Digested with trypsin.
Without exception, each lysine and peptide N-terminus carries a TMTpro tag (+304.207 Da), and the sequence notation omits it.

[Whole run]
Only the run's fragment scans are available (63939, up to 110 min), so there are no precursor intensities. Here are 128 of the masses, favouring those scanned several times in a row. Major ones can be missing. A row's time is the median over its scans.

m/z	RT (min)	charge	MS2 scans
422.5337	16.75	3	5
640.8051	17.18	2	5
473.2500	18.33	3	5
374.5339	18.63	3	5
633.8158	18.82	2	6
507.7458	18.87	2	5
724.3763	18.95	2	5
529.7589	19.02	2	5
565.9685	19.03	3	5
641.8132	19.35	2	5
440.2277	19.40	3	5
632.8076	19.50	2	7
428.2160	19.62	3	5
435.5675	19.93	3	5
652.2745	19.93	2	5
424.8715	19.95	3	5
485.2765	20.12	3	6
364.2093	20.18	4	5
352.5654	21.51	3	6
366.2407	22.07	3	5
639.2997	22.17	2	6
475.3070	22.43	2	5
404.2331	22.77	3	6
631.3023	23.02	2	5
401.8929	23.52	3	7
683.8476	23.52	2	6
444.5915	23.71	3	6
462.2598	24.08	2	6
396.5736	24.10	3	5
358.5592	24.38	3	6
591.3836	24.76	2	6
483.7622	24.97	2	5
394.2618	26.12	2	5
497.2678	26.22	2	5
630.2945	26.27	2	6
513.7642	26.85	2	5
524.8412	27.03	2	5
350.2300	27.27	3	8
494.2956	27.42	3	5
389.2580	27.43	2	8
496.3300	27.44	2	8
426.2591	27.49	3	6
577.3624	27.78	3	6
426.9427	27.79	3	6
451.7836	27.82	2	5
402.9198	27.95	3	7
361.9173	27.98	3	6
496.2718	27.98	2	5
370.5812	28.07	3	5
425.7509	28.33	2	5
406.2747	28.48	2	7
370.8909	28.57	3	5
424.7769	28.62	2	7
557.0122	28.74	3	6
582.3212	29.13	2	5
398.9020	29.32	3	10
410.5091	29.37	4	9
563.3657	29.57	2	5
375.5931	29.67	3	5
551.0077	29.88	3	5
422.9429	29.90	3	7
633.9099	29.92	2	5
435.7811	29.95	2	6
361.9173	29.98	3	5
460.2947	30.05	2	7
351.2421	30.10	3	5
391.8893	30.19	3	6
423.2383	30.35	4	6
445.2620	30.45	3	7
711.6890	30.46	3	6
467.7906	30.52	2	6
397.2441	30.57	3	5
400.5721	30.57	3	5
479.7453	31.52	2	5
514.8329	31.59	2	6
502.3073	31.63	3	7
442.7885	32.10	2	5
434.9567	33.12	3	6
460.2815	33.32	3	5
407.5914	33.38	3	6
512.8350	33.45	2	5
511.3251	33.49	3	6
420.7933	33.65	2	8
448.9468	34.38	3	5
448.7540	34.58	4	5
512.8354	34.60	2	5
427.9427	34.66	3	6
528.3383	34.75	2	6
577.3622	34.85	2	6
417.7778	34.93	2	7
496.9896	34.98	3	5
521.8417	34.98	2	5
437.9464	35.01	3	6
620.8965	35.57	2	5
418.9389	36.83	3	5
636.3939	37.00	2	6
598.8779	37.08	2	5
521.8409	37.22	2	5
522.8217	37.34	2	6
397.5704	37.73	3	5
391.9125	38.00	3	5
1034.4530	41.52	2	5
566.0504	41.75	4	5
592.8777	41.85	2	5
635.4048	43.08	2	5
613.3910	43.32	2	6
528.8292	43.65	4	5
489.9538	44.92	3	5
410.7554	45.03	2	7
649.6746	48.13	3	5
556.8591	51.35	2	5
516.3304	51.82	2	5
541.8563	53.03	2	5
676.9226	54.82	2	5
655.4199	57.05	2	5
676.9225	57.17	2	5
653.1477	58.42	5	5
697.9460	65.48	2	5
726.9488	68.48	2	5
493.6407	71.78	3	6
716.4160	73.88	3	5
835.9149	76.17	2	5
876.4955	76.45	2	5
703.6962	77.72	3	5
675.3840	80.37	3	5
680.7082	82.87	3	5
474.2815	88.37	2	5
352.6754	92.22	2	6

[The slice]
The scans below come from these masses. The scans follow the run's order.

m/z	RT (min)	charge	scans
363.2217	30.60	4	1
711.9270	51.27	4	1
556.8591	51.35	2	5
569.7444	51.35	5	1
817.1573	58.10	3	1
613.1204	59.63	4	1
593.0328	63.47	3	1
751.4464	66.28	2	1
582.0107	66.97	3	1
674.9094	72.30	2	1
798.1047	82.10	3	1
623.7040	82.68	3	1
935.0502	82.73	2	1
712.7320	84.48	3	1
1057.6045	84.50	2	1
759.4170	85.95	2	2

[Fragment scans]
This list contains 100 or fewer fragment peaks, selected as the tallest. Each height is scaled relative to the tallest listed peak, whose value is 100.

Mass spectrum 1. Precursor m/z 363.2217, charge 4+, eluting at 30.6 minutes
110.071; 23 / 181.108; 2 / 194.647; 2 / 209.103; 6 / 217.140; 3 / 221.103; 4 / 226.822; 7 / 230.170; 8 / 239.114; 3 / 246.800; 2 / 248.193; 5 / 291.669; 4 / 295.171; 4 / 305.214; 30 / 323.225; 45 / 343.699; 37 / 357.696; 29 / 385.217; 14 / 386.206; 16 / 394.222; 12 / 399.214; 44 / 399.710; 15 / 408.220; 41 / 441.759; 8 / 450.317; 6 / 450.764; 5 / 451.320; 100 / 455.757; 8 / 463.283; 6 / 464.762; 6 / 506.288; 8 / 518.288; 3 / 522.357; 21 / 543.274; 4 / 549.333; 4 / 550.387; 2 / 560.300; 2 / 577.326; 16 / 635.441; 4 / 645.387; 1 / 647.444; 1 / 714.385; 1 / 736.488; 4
Sequence: NSAHTLAK, 99%
Peak identities: imm(H) at 110.071 | internal-AH-CO at 181.108 | internal-AH at 209.103 | internal-HT-H2O at 221.103 | internal-HT at 239.114 | cleaved tag at 305.214 | b4²⁺ at 357.696 | b5-H2O²⁺ at 399.214 | b5-NH3²⁺ at 399.710 | b5²⁺ at 408.220 | y1 at 451.320 | b6-H2O²⁺ at 455.757 | b6²⁺ at 464.762 | b2 at 506.288 | y2 at 522.357 | a3 at 549.333 | b3-NH3 at 560.300 | b3 at 577.326 | y3 at 635.441 | b4 at 714.385 | y4 at 736.488

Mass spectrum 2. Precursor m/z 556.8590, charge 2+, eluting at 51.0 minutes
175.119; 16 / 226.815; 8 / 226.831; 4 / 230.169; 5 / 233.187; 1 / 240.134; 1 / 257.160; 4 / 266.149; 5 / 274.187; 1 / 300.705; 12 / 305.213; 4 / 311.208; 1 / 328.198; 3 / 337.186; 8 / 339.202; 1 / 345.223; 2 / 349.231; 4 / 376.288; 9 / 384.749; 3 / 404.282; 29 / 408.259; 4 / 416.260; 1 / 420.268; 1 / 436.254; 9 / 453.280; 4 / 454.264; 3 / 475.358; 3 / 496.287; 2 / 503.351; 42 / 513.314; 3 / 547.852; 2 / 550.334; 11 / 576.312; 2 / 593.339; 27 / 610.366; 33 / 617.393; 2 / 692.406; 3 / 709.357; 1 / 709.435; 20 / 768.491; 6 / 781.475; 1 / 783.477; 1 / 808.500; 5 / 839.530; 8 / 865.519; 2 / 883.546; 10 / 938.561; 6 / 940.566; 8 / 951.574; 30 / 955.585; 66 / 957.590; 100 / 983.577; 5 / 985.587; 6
Sequence: VVPPAAVR, 99%
Peak identities: y1 at 175.119 | internal-PAA at 240.134 | y5²⁺ at 257.160 | internal-PPA at 266.149 | y2 at 274.187 | cleaved tag at 305.213 | y3-NH3 at 328.198 | internal-PPAA at 337.186 | internal-PAAV at 339.202 | y3 at 345.223 | a1 at 376.288 | b1 at 404.282 | y4 at 416.260 | internal-PPAAV at 436.254 | a2 at 475.358 | y5-NH3 at 496.287 | b2 at 503.351 | y5 at 513.314 | parent-H2O²⁺ at 547.852 | y6-NH3 at 593.339 | y6 at 610.366 | y7-NH3 at 692.406 | y7 at 709.435 | b5 at 768.491 | b6 at 839.530

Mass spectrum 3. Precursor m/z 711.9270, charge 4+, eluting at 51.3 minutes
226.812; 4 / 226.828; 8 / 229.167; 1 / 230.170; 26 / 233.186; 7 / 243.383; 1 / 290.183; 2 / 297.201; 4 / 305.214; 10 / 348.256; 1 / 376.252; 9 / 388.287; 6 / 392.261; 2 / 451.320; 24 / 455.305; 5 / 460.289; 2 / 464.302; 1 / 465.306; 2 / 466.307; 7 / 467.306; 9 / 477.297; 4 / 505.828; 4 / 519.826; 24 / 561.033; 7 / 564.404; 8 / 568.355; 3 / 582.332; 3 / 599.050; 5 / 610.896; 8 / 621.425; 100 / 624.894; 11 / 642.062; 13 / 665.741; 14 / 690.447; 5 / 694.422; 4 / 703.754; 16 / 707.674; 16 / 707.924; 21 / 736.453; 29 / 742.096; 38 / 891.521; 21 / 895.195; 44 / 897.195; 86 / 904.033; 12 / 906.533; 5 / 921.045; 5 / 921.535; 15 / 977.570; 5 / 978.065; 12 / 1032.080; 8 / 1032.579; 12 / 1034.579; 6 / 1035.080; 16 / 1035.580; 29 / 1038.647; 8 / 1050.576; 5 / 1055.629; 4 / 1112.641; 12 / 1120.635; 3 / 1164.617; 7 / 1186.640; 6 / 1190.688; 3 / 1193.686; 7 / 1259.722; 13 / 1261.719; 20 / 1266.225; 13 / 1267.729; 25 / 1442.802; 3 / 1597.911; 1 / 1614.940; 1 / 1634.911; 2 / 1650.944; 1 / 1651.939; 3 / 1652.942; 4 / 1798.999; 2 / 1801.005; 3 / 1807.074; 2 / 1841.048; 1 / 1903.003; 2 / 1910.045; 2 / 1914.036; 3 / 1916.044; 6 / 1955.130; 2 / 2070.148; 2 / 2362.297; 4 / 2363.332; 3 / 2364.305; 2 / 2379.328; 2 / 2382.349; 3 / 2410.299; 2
Sequence: ATKEPIKNEANN[+0.9840]GLK, 99%
Peak identities: cleaved tag at 305.214 | a1 at 348.256 | b1 at 376.252 | y1 at 451.320 | b3²⁺ at 455.305 | b2 at 477.297 | b4²⁺ at 519.826 | b7³⁺ at 561.033 | y2 at 564.404 | b5²⁺ at 568.355 | b8³⁺ at 599.050 | y3 at 621.425 | b6²⁺ at 624.894 | b9³⁺ at 642.062 | b10³⁺ at 665.741 | b11³⁺ at 703.754 | parent-NH3⁴⁺ at 707.674 | parent-NH3⁴⁺ iso1 at 707.924 | y4 at 736.453 | b12³⁺ at 742.096 | y11²⁺ at 904.033 | y6 at 921.535 | b4 at 1038.647 | y7 at 1050.576 | b12²⁺ at 1112.641 | y8 at 1164.617

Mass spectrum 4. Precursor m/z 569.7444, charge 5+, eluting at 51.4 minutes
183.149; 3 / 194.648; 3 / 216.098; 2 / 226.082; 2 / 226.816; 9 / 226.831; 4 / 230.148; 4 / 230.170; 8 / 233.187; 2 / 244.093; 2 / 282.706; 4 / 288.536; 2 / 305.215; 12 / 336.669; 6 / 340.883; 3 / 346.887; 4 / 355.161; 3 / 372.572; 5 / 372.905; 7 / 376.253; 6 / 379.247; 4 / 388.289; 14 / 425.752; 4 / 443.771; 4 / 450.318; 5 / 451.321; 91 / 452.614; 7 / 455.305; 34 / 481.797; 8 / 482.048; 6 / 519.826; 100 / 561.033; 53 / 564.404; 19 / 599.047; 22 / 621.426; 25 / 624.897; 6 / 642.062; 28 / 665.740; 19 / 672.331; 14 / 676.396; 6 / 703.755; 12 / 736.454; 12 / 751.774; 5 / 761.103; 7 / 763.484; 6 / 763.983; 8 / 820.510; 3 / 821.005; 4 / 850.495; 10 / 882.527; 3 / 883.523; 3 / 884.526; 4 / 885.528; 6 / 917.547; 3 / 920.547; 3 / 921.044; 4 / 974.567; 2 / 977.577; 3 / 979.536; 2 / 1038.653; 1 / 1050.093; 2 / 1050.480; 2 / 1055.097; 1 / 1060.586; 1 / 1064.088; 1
Same neutral mass as scan 3, at another charge and at about the same time. The peaks in common include that scan's b8³⁺, b9³⁺, b10³⁺, b11³⁺, y1, y2, y3 and y4.
Sequence: ATKEPIKNEANN[+0.9840]GLK, 98%
Peak identities: internal-NE-CO at 216.098 | internal-NE-H2O at 226.082 | internal-NE at 244.093 | y2²⁺ at 282.706 | cleaved tag at 305.215 | b1 at 376.253 | y5²⁺ at 425.752 | y1 at 451.321 | b3²⁺ at 455.305 | b4²⁺ at 519.826 | b7³⁺ at 561.033 | y2 at 564.404 | b8³⁺ at 599.047 | y3 at 621.426 | b6²⁺ at 624.897 | b9³⁺ at 642.062 | b10³⁺ at 665.740 | internal-KNE at 676.396 | b11³⁺ at 703.755 | y4 at 736.454 | b13³⁺ at 761.103 | y5 at 850.495 | b4 at 1038.653

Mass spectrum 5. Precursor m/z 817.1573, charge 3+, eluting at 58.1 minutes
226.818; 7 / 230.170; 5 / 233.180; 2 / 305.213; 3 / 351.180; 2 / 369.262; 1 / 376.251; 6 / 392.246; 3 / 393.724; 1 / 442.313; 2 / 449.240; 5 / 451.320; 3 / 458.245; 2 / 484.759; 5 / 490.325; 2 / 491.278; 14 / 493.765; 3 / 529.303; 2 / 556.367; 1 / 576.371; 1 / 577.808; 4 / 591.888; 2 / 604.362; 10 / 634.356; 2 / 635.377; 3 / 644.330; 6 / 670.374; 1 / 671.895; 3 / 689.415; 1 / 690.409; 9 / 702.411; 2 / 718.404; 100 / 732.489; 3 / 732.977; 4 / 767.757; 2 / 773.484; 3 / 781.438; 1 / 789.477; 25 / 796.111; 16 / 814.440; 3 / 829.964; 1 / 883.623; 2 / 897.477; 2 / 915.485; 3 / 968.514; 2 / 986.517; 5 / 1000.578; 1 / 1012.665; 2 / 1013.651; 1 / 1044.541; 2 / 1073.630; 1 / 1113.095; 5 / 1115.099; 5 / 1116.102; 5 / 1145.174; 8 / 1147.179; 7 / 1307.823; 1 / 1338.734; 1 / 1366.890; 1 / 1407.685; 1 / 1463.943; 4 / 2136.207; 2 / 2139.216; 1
Sequence: SHDGLTAPAIAVEKK, 99%
Peak identities: cleaved tag at 305.213 | b4²⁺ at 351.180 | b1 at 392.246 | y2²⁺ at 442.313 | b6-H2O²⁺ at 449.240 | y1 at 451.320 | b6²⁺ at 458.245 | b7-H2O²⁺ at 484.759 | b7²⁺ at 493.765 | b2 at 529.303 | y4²⁺ at 556.367 | b9²⁺ at 577.808 | y5²⁺ at 591.888 | b10²⁺ at 634.356 | b3 at 644.330 | b5 at 814.440 | y2 at 883.623 | b6-H2O at 897.477 | b6 at 915.485 | b7-H2O at 968.514 | b7 at 986.517 | y3 at 1012.665 | b11 at 1338.734 | y7 at 1366.890 | y8 at 1463.943

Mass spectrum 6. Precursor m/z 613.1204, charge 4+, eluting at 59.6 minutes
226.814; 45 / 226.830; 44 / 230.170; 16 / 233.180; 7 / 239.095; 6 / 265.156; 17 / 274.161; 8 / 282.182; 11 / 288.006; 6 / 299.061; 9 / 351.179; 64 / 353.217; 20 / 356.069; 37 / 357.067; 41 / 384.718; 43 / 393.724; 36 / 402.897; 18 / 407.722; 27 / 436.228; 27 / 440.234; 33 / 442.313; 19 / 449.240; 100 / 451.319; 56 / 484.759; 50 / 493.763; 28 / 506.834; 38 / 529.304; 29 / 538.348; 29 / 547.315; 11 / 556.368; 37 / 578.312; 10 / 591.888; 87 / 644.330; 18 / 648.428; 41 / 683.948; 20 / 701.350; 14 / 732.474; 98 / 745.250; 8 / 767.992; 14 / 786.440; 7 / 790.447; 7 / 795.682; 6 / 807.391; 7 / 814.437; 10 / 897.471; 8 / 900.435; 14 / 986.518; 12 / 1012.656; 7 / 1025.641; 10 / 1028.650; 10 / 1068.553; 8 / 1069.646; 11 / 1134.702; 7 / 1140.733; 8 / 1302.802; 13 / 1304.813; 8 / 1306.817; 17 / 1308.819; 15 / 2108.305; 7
Same neutral mass as scan 5, at another charge, but 2 min later. Recurring here: that scan's b5, b7, b7²⁺, y1, y2²⁺, y3, y4²⁺ and y5²⁺.
Sequence: SHDGLTAPAIAVEKK, 99%
Peak identities: b2²⁺ at 265.156 | internal-PAI at 282.182 | b4²⁺ at 351.179 | internal-APAI at 353.217 | b5²⁺ at 407.722 | y2²⁺ at 442.313 | b6-H2O²⁺ at 449.240 | y1 at 451.319 | b7-H2O²⁺ at 484.759 | b7²⁺ at 493.763 | y3²⁺ at 506.834 | b2 at 529.304 | y4²⁺ at 556.368 | y5²⁺ at 591.888 | b3 at 644.330 | y6²⁺ at 648.428 | y7²⁺ at 683.948 | b4 at 701.350 | y8²⁺ at 732.474 | y9²⁺ at 767.992 | a5 at 786.440 | b5 at 814.437 | b6-H2O at 897.471 | b7 at 986.518 | y3 at 1012.656

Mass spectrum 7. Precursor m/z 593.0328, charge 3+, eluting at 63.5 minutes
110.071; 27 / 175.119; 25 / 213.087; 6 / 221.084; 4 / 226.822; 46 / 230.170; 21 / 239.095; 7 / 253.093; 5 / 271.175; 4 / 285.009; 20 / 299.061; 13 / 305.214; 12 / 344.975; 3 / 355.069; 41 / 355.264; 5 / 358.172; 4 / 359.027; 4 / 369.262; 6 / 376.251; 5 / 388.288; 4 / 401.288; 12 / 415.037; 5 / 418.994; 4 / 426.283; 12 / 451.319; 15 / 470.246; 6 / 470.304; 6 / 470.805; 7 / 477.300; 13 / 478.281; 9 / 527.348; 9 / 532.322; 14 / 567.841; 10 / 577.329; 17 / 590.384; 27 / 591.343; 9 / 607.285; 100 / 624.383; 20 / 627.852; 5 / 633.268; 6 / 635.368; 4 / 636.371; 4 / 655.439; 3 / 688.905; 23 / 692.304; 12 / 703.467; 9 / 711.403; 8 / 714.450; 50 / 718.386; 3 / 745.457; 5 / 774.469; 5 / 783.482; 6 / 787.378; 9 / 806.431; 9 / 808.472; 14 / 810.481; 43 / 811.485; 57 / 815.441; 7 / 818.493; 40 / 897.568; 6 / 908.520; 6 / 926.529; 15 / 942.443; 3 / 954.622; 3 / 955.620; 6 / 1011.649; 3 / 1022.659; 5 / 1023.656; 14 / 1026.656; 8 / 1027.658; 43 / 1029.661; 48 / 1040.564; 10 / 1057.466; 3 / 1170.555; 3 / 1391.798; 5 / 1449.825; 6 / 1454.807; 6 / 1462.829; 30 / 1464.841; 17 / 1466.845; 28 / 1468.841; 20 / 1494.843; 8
Sequence: KNPDALELIR, 99%
Peak identities: y1 at 175.119 | y2-NH3 at 271.175 | cleaved tag at 305.214 | b1²⁺ at 369.262 | y3 at 401.288 | b2²⁺ at 426.283 | b4²⁺ at 532.322 | b5²⁺ at 567.841 | b6²⁺ at 624.383 | b7²⁺ at 688.905 | y6 at 714.450 | y8-H2O at 908.520 | y8 at 926.529 | y9 at 1040.564

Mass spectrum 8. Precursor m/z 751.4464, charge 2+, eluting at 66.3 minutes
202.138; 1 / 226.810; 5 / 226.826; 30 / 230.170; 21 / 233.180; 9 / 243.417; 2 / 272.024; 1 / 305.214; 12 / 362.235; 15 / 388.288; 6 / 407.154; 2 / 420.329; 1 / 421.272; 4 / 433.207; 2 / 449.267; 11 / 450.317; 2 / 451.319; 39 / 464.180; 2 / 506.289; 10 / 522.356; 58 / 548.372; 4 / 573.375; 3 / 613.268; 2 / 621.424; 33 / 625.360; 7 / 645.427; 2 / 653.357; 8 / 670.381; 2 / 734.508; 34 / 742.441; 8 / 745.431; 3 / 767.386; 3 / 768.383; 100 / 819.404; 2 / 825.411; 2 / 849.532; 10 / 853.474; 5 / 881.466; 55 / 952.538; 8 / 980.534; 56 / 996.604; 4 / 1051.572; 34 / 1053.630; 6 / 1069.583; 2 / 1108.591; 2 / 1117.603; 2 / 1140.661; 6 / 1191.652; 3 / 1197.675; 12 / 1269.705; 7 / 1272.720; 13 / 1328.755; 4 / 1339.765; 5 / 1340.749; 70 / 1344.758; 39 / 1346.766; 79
Sequence: GSGFDIVAK, 99%
Peak identities: cleaved tag at 305.214 | b1 at 362.235 | internal-SGFD at 407.154 | a2 at 421.272 | internal-GFDI at 433.207 | b2 at 449.267 | y1 at 451.319 | b3 at 506.289 | y2 at 522.356 | y3 at 621.424 | a4 at 625.360 | b4 at 653.357 | y4 at 734.508 | parent-H2O²⁺ at 742.441 | b5 at 768.383 | y5 at 849.532 | a6 at 853.474 | b6 at 881.466 | a7 at 952.538 | b7 at 980.534 | y6 at 996.604 | b8 at 1051.572 | y7 at 1053.630 | y8 at 1140.661

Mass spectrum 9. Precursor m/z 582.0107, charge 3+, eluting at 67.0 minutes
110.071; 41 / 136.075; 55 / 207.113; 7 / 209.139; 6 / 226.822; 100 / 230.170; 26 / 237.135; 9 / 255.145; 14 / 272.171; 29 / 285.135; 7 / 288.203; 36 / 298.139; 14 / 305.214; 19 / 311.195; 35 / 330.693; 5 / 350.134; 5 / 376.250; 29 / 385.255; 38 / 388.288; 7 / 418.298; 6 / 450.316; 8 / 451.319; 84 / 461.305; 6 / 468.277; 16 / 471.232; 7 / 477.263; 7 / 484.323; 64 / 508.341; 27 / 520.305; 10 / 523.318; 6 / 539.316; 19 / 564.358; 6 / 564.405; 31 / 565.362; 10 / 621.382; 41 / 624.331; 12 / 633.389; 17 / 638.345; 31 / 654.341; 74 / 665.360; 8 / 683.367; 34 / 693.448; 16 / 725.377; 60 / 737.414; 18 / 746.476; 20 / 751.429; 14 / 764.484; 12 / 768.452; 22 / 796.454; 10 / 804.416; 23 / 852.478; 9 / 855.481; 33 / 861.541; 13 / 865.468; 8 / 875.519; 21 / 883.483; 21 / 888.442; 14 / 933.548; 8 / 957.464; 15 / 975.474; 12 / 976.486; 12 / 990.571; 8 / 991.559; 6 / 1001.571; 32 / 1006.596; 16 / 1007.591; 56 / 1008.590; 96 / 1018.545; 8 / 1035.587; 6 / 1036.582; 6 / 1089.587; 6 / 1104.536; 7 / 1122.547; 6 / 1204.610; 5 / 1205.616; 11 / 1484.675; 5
Sequence: YNTLSPAELK, 99%
Peak identities: imm(Y) at 136.075 | internal-PAE at 298.139 | cleaved tag at 305.214 | y1 at 451.319 | b1 at 468.277 | y2 at 564.405 | b3-H2O at 665.360 | b3 at 683.367 | y3 at 693.448 | y4-H2O at 746.476 | y4 at 764.484 | b4 at 796.454 | y5 at 861.541 | b5-H2O at 865.468 | b5 at 883.483
Further peaks fit a co-eluting peptide: AYDAYSFHVLPR, charge 3, m/z 581.64; its peaks: y2 at 272.171 | y3 at 385.255 | y4 at 484.323 | b2 at 539.316 | y5 at 621.382 | b3 at 654.341 | b4 at 725.377 | y6 at 768.452 | y7 at 855.481 | b5 at 888.442 | b6 at 975.474 | y8 at 1018.545 | y9 at 1089.587 | b7 at 1122.547 | y10 at 1204.610

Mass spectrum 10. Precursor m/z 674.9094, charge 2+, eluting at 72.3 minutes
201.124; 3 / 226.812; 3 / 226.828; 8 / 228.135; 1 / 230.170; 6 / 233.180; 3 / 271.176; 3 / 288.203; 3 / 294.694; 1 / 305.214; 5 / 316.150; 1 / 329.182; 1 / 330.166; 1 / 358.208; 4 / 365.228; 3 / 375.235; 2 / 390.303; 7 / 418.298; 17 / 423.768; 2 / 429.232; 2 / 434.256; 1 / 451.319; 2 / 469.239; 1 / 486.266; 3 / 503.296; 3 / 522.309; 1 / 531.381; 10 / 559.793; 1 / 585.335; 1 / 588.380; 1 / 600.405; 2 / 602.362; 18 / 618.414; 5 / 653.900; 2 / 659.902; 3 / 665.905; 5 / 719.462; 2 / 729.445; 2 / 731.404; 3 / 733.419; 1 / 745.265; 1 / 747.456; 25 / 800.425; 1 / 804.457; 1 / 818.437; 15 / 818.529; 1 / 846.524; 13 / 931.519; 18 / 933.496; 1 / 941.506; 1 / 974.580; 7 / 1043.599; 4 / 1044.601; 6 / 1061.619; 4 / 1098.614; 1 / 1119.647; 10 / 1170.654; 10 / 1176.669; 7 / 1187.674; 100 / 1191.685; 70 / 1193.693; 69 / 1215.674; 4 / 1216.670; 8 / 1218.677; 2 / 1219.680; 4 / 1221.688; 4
Sequence: LISEVQSLR, 99%
Peak identities: y2-NH3 at 271.176 | y2 at 288.203 | cleaved tag at 305.214 | internal-SEV at 316.150 | internal-QSL at 329.182 | internal-ISE at 330.166 | y3-NH3 at 358.208 | y3 at 375.235 | a1 at 390.303 | b1 at 418.298 | internal-ISEV at 429.232 | y4-NH3 at 486.266 | y4 at 503.296 | b2 at 531.381 | y5-NH3 at 585.335 | b3-H2O at 600.405 | y5 at 602.362 | b3 at 618.414 | parent-H2O²⁺ at 665.905 | a4 at 719.462 | b4-H2O at 729.445 | y6 at 731.404 | b4 at 747.456 | y7-H2O at 800.425 | y7 at 818.437 | a5 at 818.529 | b5 at 846.524 | y8 at 931.519 | b6 at 974.580 | b7-H2O at 1043.599 | b7 at 1061.619

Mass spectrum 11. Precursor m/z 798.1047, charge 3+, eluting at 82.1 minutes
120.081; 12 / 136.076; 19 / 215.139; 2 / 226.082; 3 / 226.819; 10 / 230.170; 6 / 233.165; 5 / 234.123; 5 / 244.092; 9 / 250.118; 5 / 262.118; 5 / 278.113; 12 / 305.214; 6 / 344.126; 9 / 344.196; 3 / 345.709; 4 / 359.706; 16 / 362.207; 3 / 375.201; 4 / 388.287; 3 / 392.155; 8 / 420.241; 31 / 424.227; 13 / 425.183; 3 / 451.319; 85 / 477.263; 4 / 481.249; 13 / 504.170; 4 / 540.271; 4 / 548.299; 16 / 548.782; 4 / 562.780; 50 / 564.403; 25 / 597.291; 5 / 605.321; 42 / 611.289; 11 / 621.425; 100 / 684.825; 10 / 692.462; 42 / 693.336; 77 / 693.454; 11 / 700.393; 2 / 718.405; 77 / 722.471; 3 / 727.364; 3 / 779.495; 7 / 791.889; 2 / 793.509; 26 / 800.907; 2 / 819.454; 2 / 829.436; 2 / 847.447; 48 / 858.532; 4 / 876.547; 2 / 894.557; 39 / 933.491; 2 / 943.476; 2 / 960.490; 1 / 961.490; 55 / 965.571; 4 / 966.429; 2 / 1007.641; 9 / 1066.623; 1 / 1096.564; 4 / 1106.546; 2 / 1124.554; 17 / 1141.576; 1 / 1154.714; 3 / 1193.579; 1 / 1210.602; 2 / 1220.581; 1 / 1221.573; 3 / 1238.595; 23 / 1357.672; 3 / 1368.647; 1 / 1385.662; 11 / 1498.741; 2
Sequence: N[+0.9840]GAGIENYNFITTAGLK, 99%
Peak identities: imm(F) at 120.081 | imm(Y) at 136.076 | internal-IT at 215.139 | internal-EN-H2O at 226.082 | internal-NF-CO at 234.123 | internal-EN at 244.092 | internal-NY-CO at 250.118 | internal-NF at 262.118 | internal-NY at 278.113 | cleaved tag at 305.214 | internal-FIT-H2O at 344.196 | internal-FIT at 362.207 | internal-NFI at 375.201 | internal-NYN at 392.155 | b1 at 420.241 | internal-YNF at 425.183 | y1 at 451.319 | b2 at 477.263 | b3 at 548.299 | y2 at 564.403 | b4 at 605.321 | y3 at 621.425 | y4 at 692.462 | b5-H2O at 700.393 | b5 at 718.405 | y5 at 793.509 | a6 at 819.454 | b6-H2O at 829.436 | b6 at 847.447 | y6-H2O at 876.547 | y6 at 894.557 | a7 at 933.491 | b7-H2O at 943.476 | b7 at 961.490 | y7 at 1007.641 | a8 at 1096.564 | b8-H2O at 1106.546 | b8 at 1124.554 | y8 at 1154.714 | a9 at 1210.602 | b9-H2O at 1220.581 | b9-NH3 at 1221.573 | b9 at 1238.595 | a10 at 1357.672 | b10-NH3 at 1368.647 | b10 at 1385.662 | b11 at 1498.741

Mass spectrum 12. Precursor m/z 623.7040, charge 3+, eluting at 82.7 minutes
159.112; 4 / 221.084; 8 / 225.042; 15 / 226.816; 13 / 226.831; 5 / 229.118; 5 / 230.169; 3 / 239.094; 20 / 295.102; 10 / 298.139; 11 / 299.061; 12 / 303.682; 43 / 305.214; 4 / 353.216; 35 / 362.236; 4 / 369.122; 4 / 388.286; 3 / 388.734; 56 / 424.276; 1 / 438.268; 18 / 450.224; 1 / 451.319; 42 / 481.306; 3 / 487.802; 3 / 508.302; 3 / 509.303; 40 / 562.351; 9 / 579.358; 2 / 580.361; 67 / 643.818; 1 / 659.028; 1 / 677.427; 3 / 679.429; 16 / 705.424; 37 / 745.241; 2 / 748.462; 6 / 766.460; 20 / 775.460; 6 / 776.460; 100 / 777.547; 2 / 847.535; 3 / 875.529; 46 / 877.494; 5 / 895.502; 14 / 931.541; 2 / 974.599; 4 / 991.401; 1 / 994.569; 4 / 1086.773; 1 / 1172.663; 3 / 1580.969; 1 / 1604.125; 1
Sequence: GFPVAVVESVEK, 99%
Peak identities: internal-VE at 229.118 | cleaved tag at 305.214 | b1 at 362.236 | y1 at 451.319 | a2 at 481.306 | b2 at 509.303 | y2-H2O at 562.351 | y2 at 580.361 | a4 at 677.427 | y3 at 679.429 | b4 at 705.424 | a5 at 748.462 | y4 at 766.460 | b5 at 776.460 | a6 at 847.535 | b6 at 875.529 | y5-H2O at 877.494 | y5 at 895.502 | b7 at 974.599 | y6 at 994.569 | b9-H2O at 1172.663

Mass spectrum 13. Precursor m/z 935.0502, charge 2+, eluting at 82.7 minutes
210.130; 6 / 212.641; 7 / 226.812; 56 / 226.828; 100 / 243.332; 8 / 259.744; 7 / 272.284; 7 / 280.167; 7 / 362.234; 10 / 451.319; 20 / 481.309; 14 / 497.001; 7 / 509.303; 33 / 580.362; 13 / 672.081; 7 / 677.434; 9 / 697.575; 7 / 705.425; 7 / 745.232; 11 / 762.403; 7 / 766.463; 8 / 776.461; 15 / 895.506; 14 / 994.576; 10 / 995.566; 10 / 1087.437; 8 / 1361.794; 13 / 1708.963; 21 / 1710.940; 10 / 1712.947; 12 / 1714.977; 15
The same neutral mass as scan 12, in a different charge state and at about the same time. Shared peaks include scan 12's b2, b4, b5, y1, y2, y4, y5 and y6.
Sequence: GFPVAVVESVEK, 99%
Peak identities: b1 at 362.234 | y1 at 451.319 | a2 at 481.309 | b2 at 509.303 | y2 at 580.362 | a4 at 677.434 | b4 at 705.425 | y4 at 766.463 | b5 at 776.461 | y5 at 895.506 | y6 at 994.576

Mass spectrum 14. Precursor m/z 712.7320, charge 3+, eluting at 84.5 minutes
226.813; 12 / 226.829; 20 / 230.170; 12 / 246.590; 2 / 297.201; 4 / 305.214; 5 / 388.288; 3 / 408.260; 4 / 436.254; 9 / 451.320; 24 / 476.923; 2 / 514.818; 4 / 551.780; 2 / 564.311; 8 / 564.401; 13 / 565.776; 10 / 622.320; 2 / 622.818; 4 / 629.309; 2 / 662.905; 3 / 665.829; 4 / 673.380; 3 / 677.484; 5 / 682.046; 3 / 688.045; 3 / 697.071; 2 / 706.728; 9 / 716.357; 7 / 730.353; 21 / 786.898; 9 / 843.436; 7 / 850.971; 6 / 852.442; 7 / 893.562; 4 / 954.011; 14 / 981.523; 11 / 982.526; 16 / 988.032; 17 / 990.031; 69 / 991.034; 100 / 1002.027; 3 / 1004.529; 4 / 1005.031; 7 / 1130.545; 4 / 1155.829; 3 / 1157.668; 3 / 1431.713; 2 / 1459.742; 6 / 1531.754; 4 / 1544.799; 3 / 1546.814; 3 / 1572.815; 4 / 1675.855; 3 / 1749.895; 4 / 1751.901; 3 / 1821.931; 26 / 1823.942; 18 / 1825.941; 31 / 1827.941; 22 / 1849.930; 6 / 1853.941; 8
Sequence: MQLNSTEISELIK plus a sodium ion in place of a proton (+21.982 Da), site not determined, 90%
Peak identities: cleaved tag at 305.214 | a1 at 408.260 | b1 at 436.254 | y1 at 451.320 | b2 at 564.311 | y2 at 564.401 | y9²⁺ at 673.380 | y3 at 677.484 | parent-H2O³⁺ at 706.728 | y12²⁺ at 850.971 | y5 at 893.562 | b7 at 1130.545 | y7 at 1157.668

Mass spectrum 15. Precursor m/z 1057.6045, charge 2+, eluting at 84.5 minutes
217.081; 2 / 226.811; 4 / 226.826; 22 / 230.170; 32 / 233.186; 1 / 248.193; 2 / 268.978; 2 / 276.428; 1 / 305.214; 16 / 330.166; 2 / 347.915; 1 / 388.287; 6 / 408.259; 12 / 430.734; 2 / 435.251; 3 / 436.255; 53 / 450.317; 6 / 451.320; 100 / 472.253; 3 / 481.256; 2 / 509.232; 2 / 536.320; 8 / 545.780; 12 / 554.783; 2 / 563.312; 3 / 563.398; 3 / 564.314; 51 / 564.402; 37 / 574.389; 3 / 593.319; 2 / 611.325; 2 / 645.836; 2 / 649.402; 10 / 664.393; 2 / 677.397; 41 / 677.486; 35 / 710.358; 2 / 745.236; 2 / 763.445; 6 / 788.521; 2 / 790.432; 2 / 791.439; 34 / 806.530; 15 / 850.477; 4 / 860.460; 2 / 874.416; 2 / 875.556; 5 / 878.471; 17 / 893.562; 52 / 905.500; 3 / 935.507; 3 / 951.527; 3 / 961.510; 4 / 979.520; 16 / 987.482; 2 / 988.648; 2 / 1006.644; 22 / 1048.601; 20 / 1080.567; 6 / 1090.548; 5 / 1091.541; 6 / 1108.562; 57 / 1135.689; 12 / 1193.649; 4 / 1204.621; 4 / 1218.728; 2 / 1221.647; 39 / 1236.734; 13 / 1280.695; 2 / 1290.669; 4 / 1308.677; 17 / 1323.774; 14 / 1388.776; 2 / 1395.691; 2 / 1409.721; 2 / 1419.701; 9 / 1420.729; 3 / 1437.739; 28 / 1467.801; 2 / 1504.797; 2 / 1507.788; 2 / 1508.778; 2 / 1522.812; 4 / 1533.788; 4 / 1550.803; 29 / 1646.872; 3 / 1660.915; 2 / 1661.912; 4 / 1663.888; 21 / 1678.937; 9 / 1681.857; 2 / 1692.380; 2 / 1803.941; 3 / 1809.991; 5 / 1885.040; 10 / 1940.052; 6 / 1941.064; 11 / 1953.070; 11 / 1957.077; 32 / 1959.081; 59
Compared with scan 14, the neutral mass is about 21.98 Da lighter. Shared peaks include scan 14's b1, b2, y1, y2, y3 and y5. Shifted by that mass: scan 14's b7 to 1108.562, y7 to 1135.689.
Sequence: MQLNSTEISELIK, 99%
Peak identities: internal-SE at 217.081 | cleaved tag at 305.214 | internal-EIS at 330.166 | a1 at 408.259 | b1 at 436.255 | y1 at 451.320 | a2 at 536.320 | b2 at 564.314 | y2 at 564.402 | a3 at 649.402 | b3 at 677.397 | y3 at 677.486 | a4 at 763.445 | y4-H2O at 788.521 | b4 at 791.439 | y4 at 806.530 | a5 at 850.477 | b5-H2O at 860.460 | y5-H2O at 875.556 | b5 at 878.471 | y5 at 893.562 | a6 at 951.527 | b6-H2O at 961.510 | b6 at 979.520 | y6 at 1006.644 | parent-H2O²⁺ at 1048.601 | a7 at 1080.567 | b7-H2O at 1090.548 | b7-NH3 at 1091.541 | b7 at 1108.562 | y7 at 1135.689 | a8 at 1193.649 | b8-NH3 at 1204.621 | y8-H2O at 1218.728 | b8 at 1221.647 | y8 at 1236.734 | b9-H2O at 1290.669 | b9 at 1308.677 | y9 at 1323.774 | b10-H2O at 1419.701 | a11 at 1522.812 | b11-NH3 at 1533.788 | b11 at 1550.803 | b12-NH3 at 1646.872 | b12 at 1663.888

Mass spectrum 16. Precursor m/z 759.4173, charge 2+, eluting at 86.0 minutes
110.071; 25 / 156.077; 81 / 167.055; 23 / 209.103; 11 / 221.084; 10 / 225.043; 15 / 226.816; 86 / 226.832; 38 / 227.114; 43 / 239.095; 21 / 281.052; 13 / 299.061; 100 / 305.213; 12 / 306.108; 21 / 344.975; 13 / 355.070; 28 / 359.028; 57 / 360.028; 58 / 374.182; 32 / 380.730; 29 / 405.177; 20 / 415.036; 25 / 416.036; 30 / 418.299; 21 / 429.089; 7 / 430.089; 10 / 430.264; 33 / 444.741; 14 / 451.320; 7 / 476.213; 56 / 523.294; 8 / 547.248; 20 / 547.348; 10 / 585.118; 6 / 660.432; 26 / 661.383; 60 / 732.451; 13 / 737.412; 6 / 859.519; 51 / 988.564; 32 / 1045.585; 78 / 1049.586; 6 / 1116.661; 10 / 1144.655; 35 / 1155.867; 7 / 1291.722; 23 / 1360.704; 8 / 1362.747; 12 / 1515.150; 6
Sequence: LENVVEGVFAH, 99%
Peak identities: imm(H) at 110.071 | y1 at 156.077 | y2-H2O at 209.103 | y2 at 227.114 | cleaved tag at 305.213 | y3 at 374.182 | b1 at 418.299 | b3 at 661.383 | b5 at 859.519 | b6 at 988.564 | b7 at 1045.585 | a8 at 1116.661 | b8 at 1144.655 | b9 at 1291.722 | b10 at 1362.747

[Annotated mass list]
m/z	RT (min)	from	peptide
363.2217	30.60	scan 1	NSAHTLAK
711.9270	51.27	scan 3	ATKEPIKNEANN[+0.9840]GLK
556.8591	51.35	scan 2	VVPPAAVR
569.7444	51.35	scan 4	ATKEPIKNEANN[+0.9840]GLK
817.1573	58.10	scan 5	SHDGLTAPAIAVEKK
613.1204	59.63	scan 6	SHDGLTAPAIAVEKK
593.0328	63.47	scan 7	KNPDALELIR
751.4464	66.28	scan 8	GSGFDIVAK
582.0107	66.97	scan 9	YNTLSPAELK
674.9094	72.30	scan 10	LISEVQSLR
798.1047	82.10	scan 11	N[+0.9840]GAGIENYNFITTAGLK
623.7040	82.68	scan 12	GFPVAVVESVEK
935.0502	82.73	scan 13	GFPVAVVESVEK
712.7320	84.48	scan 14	MQLNSTEISELIK with a sodium ion in place of a proton (+21.982 Da); the site is not settled
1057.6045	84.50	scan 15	MQLNSTEISELIK
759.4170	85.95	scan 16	LENVVEGVFAH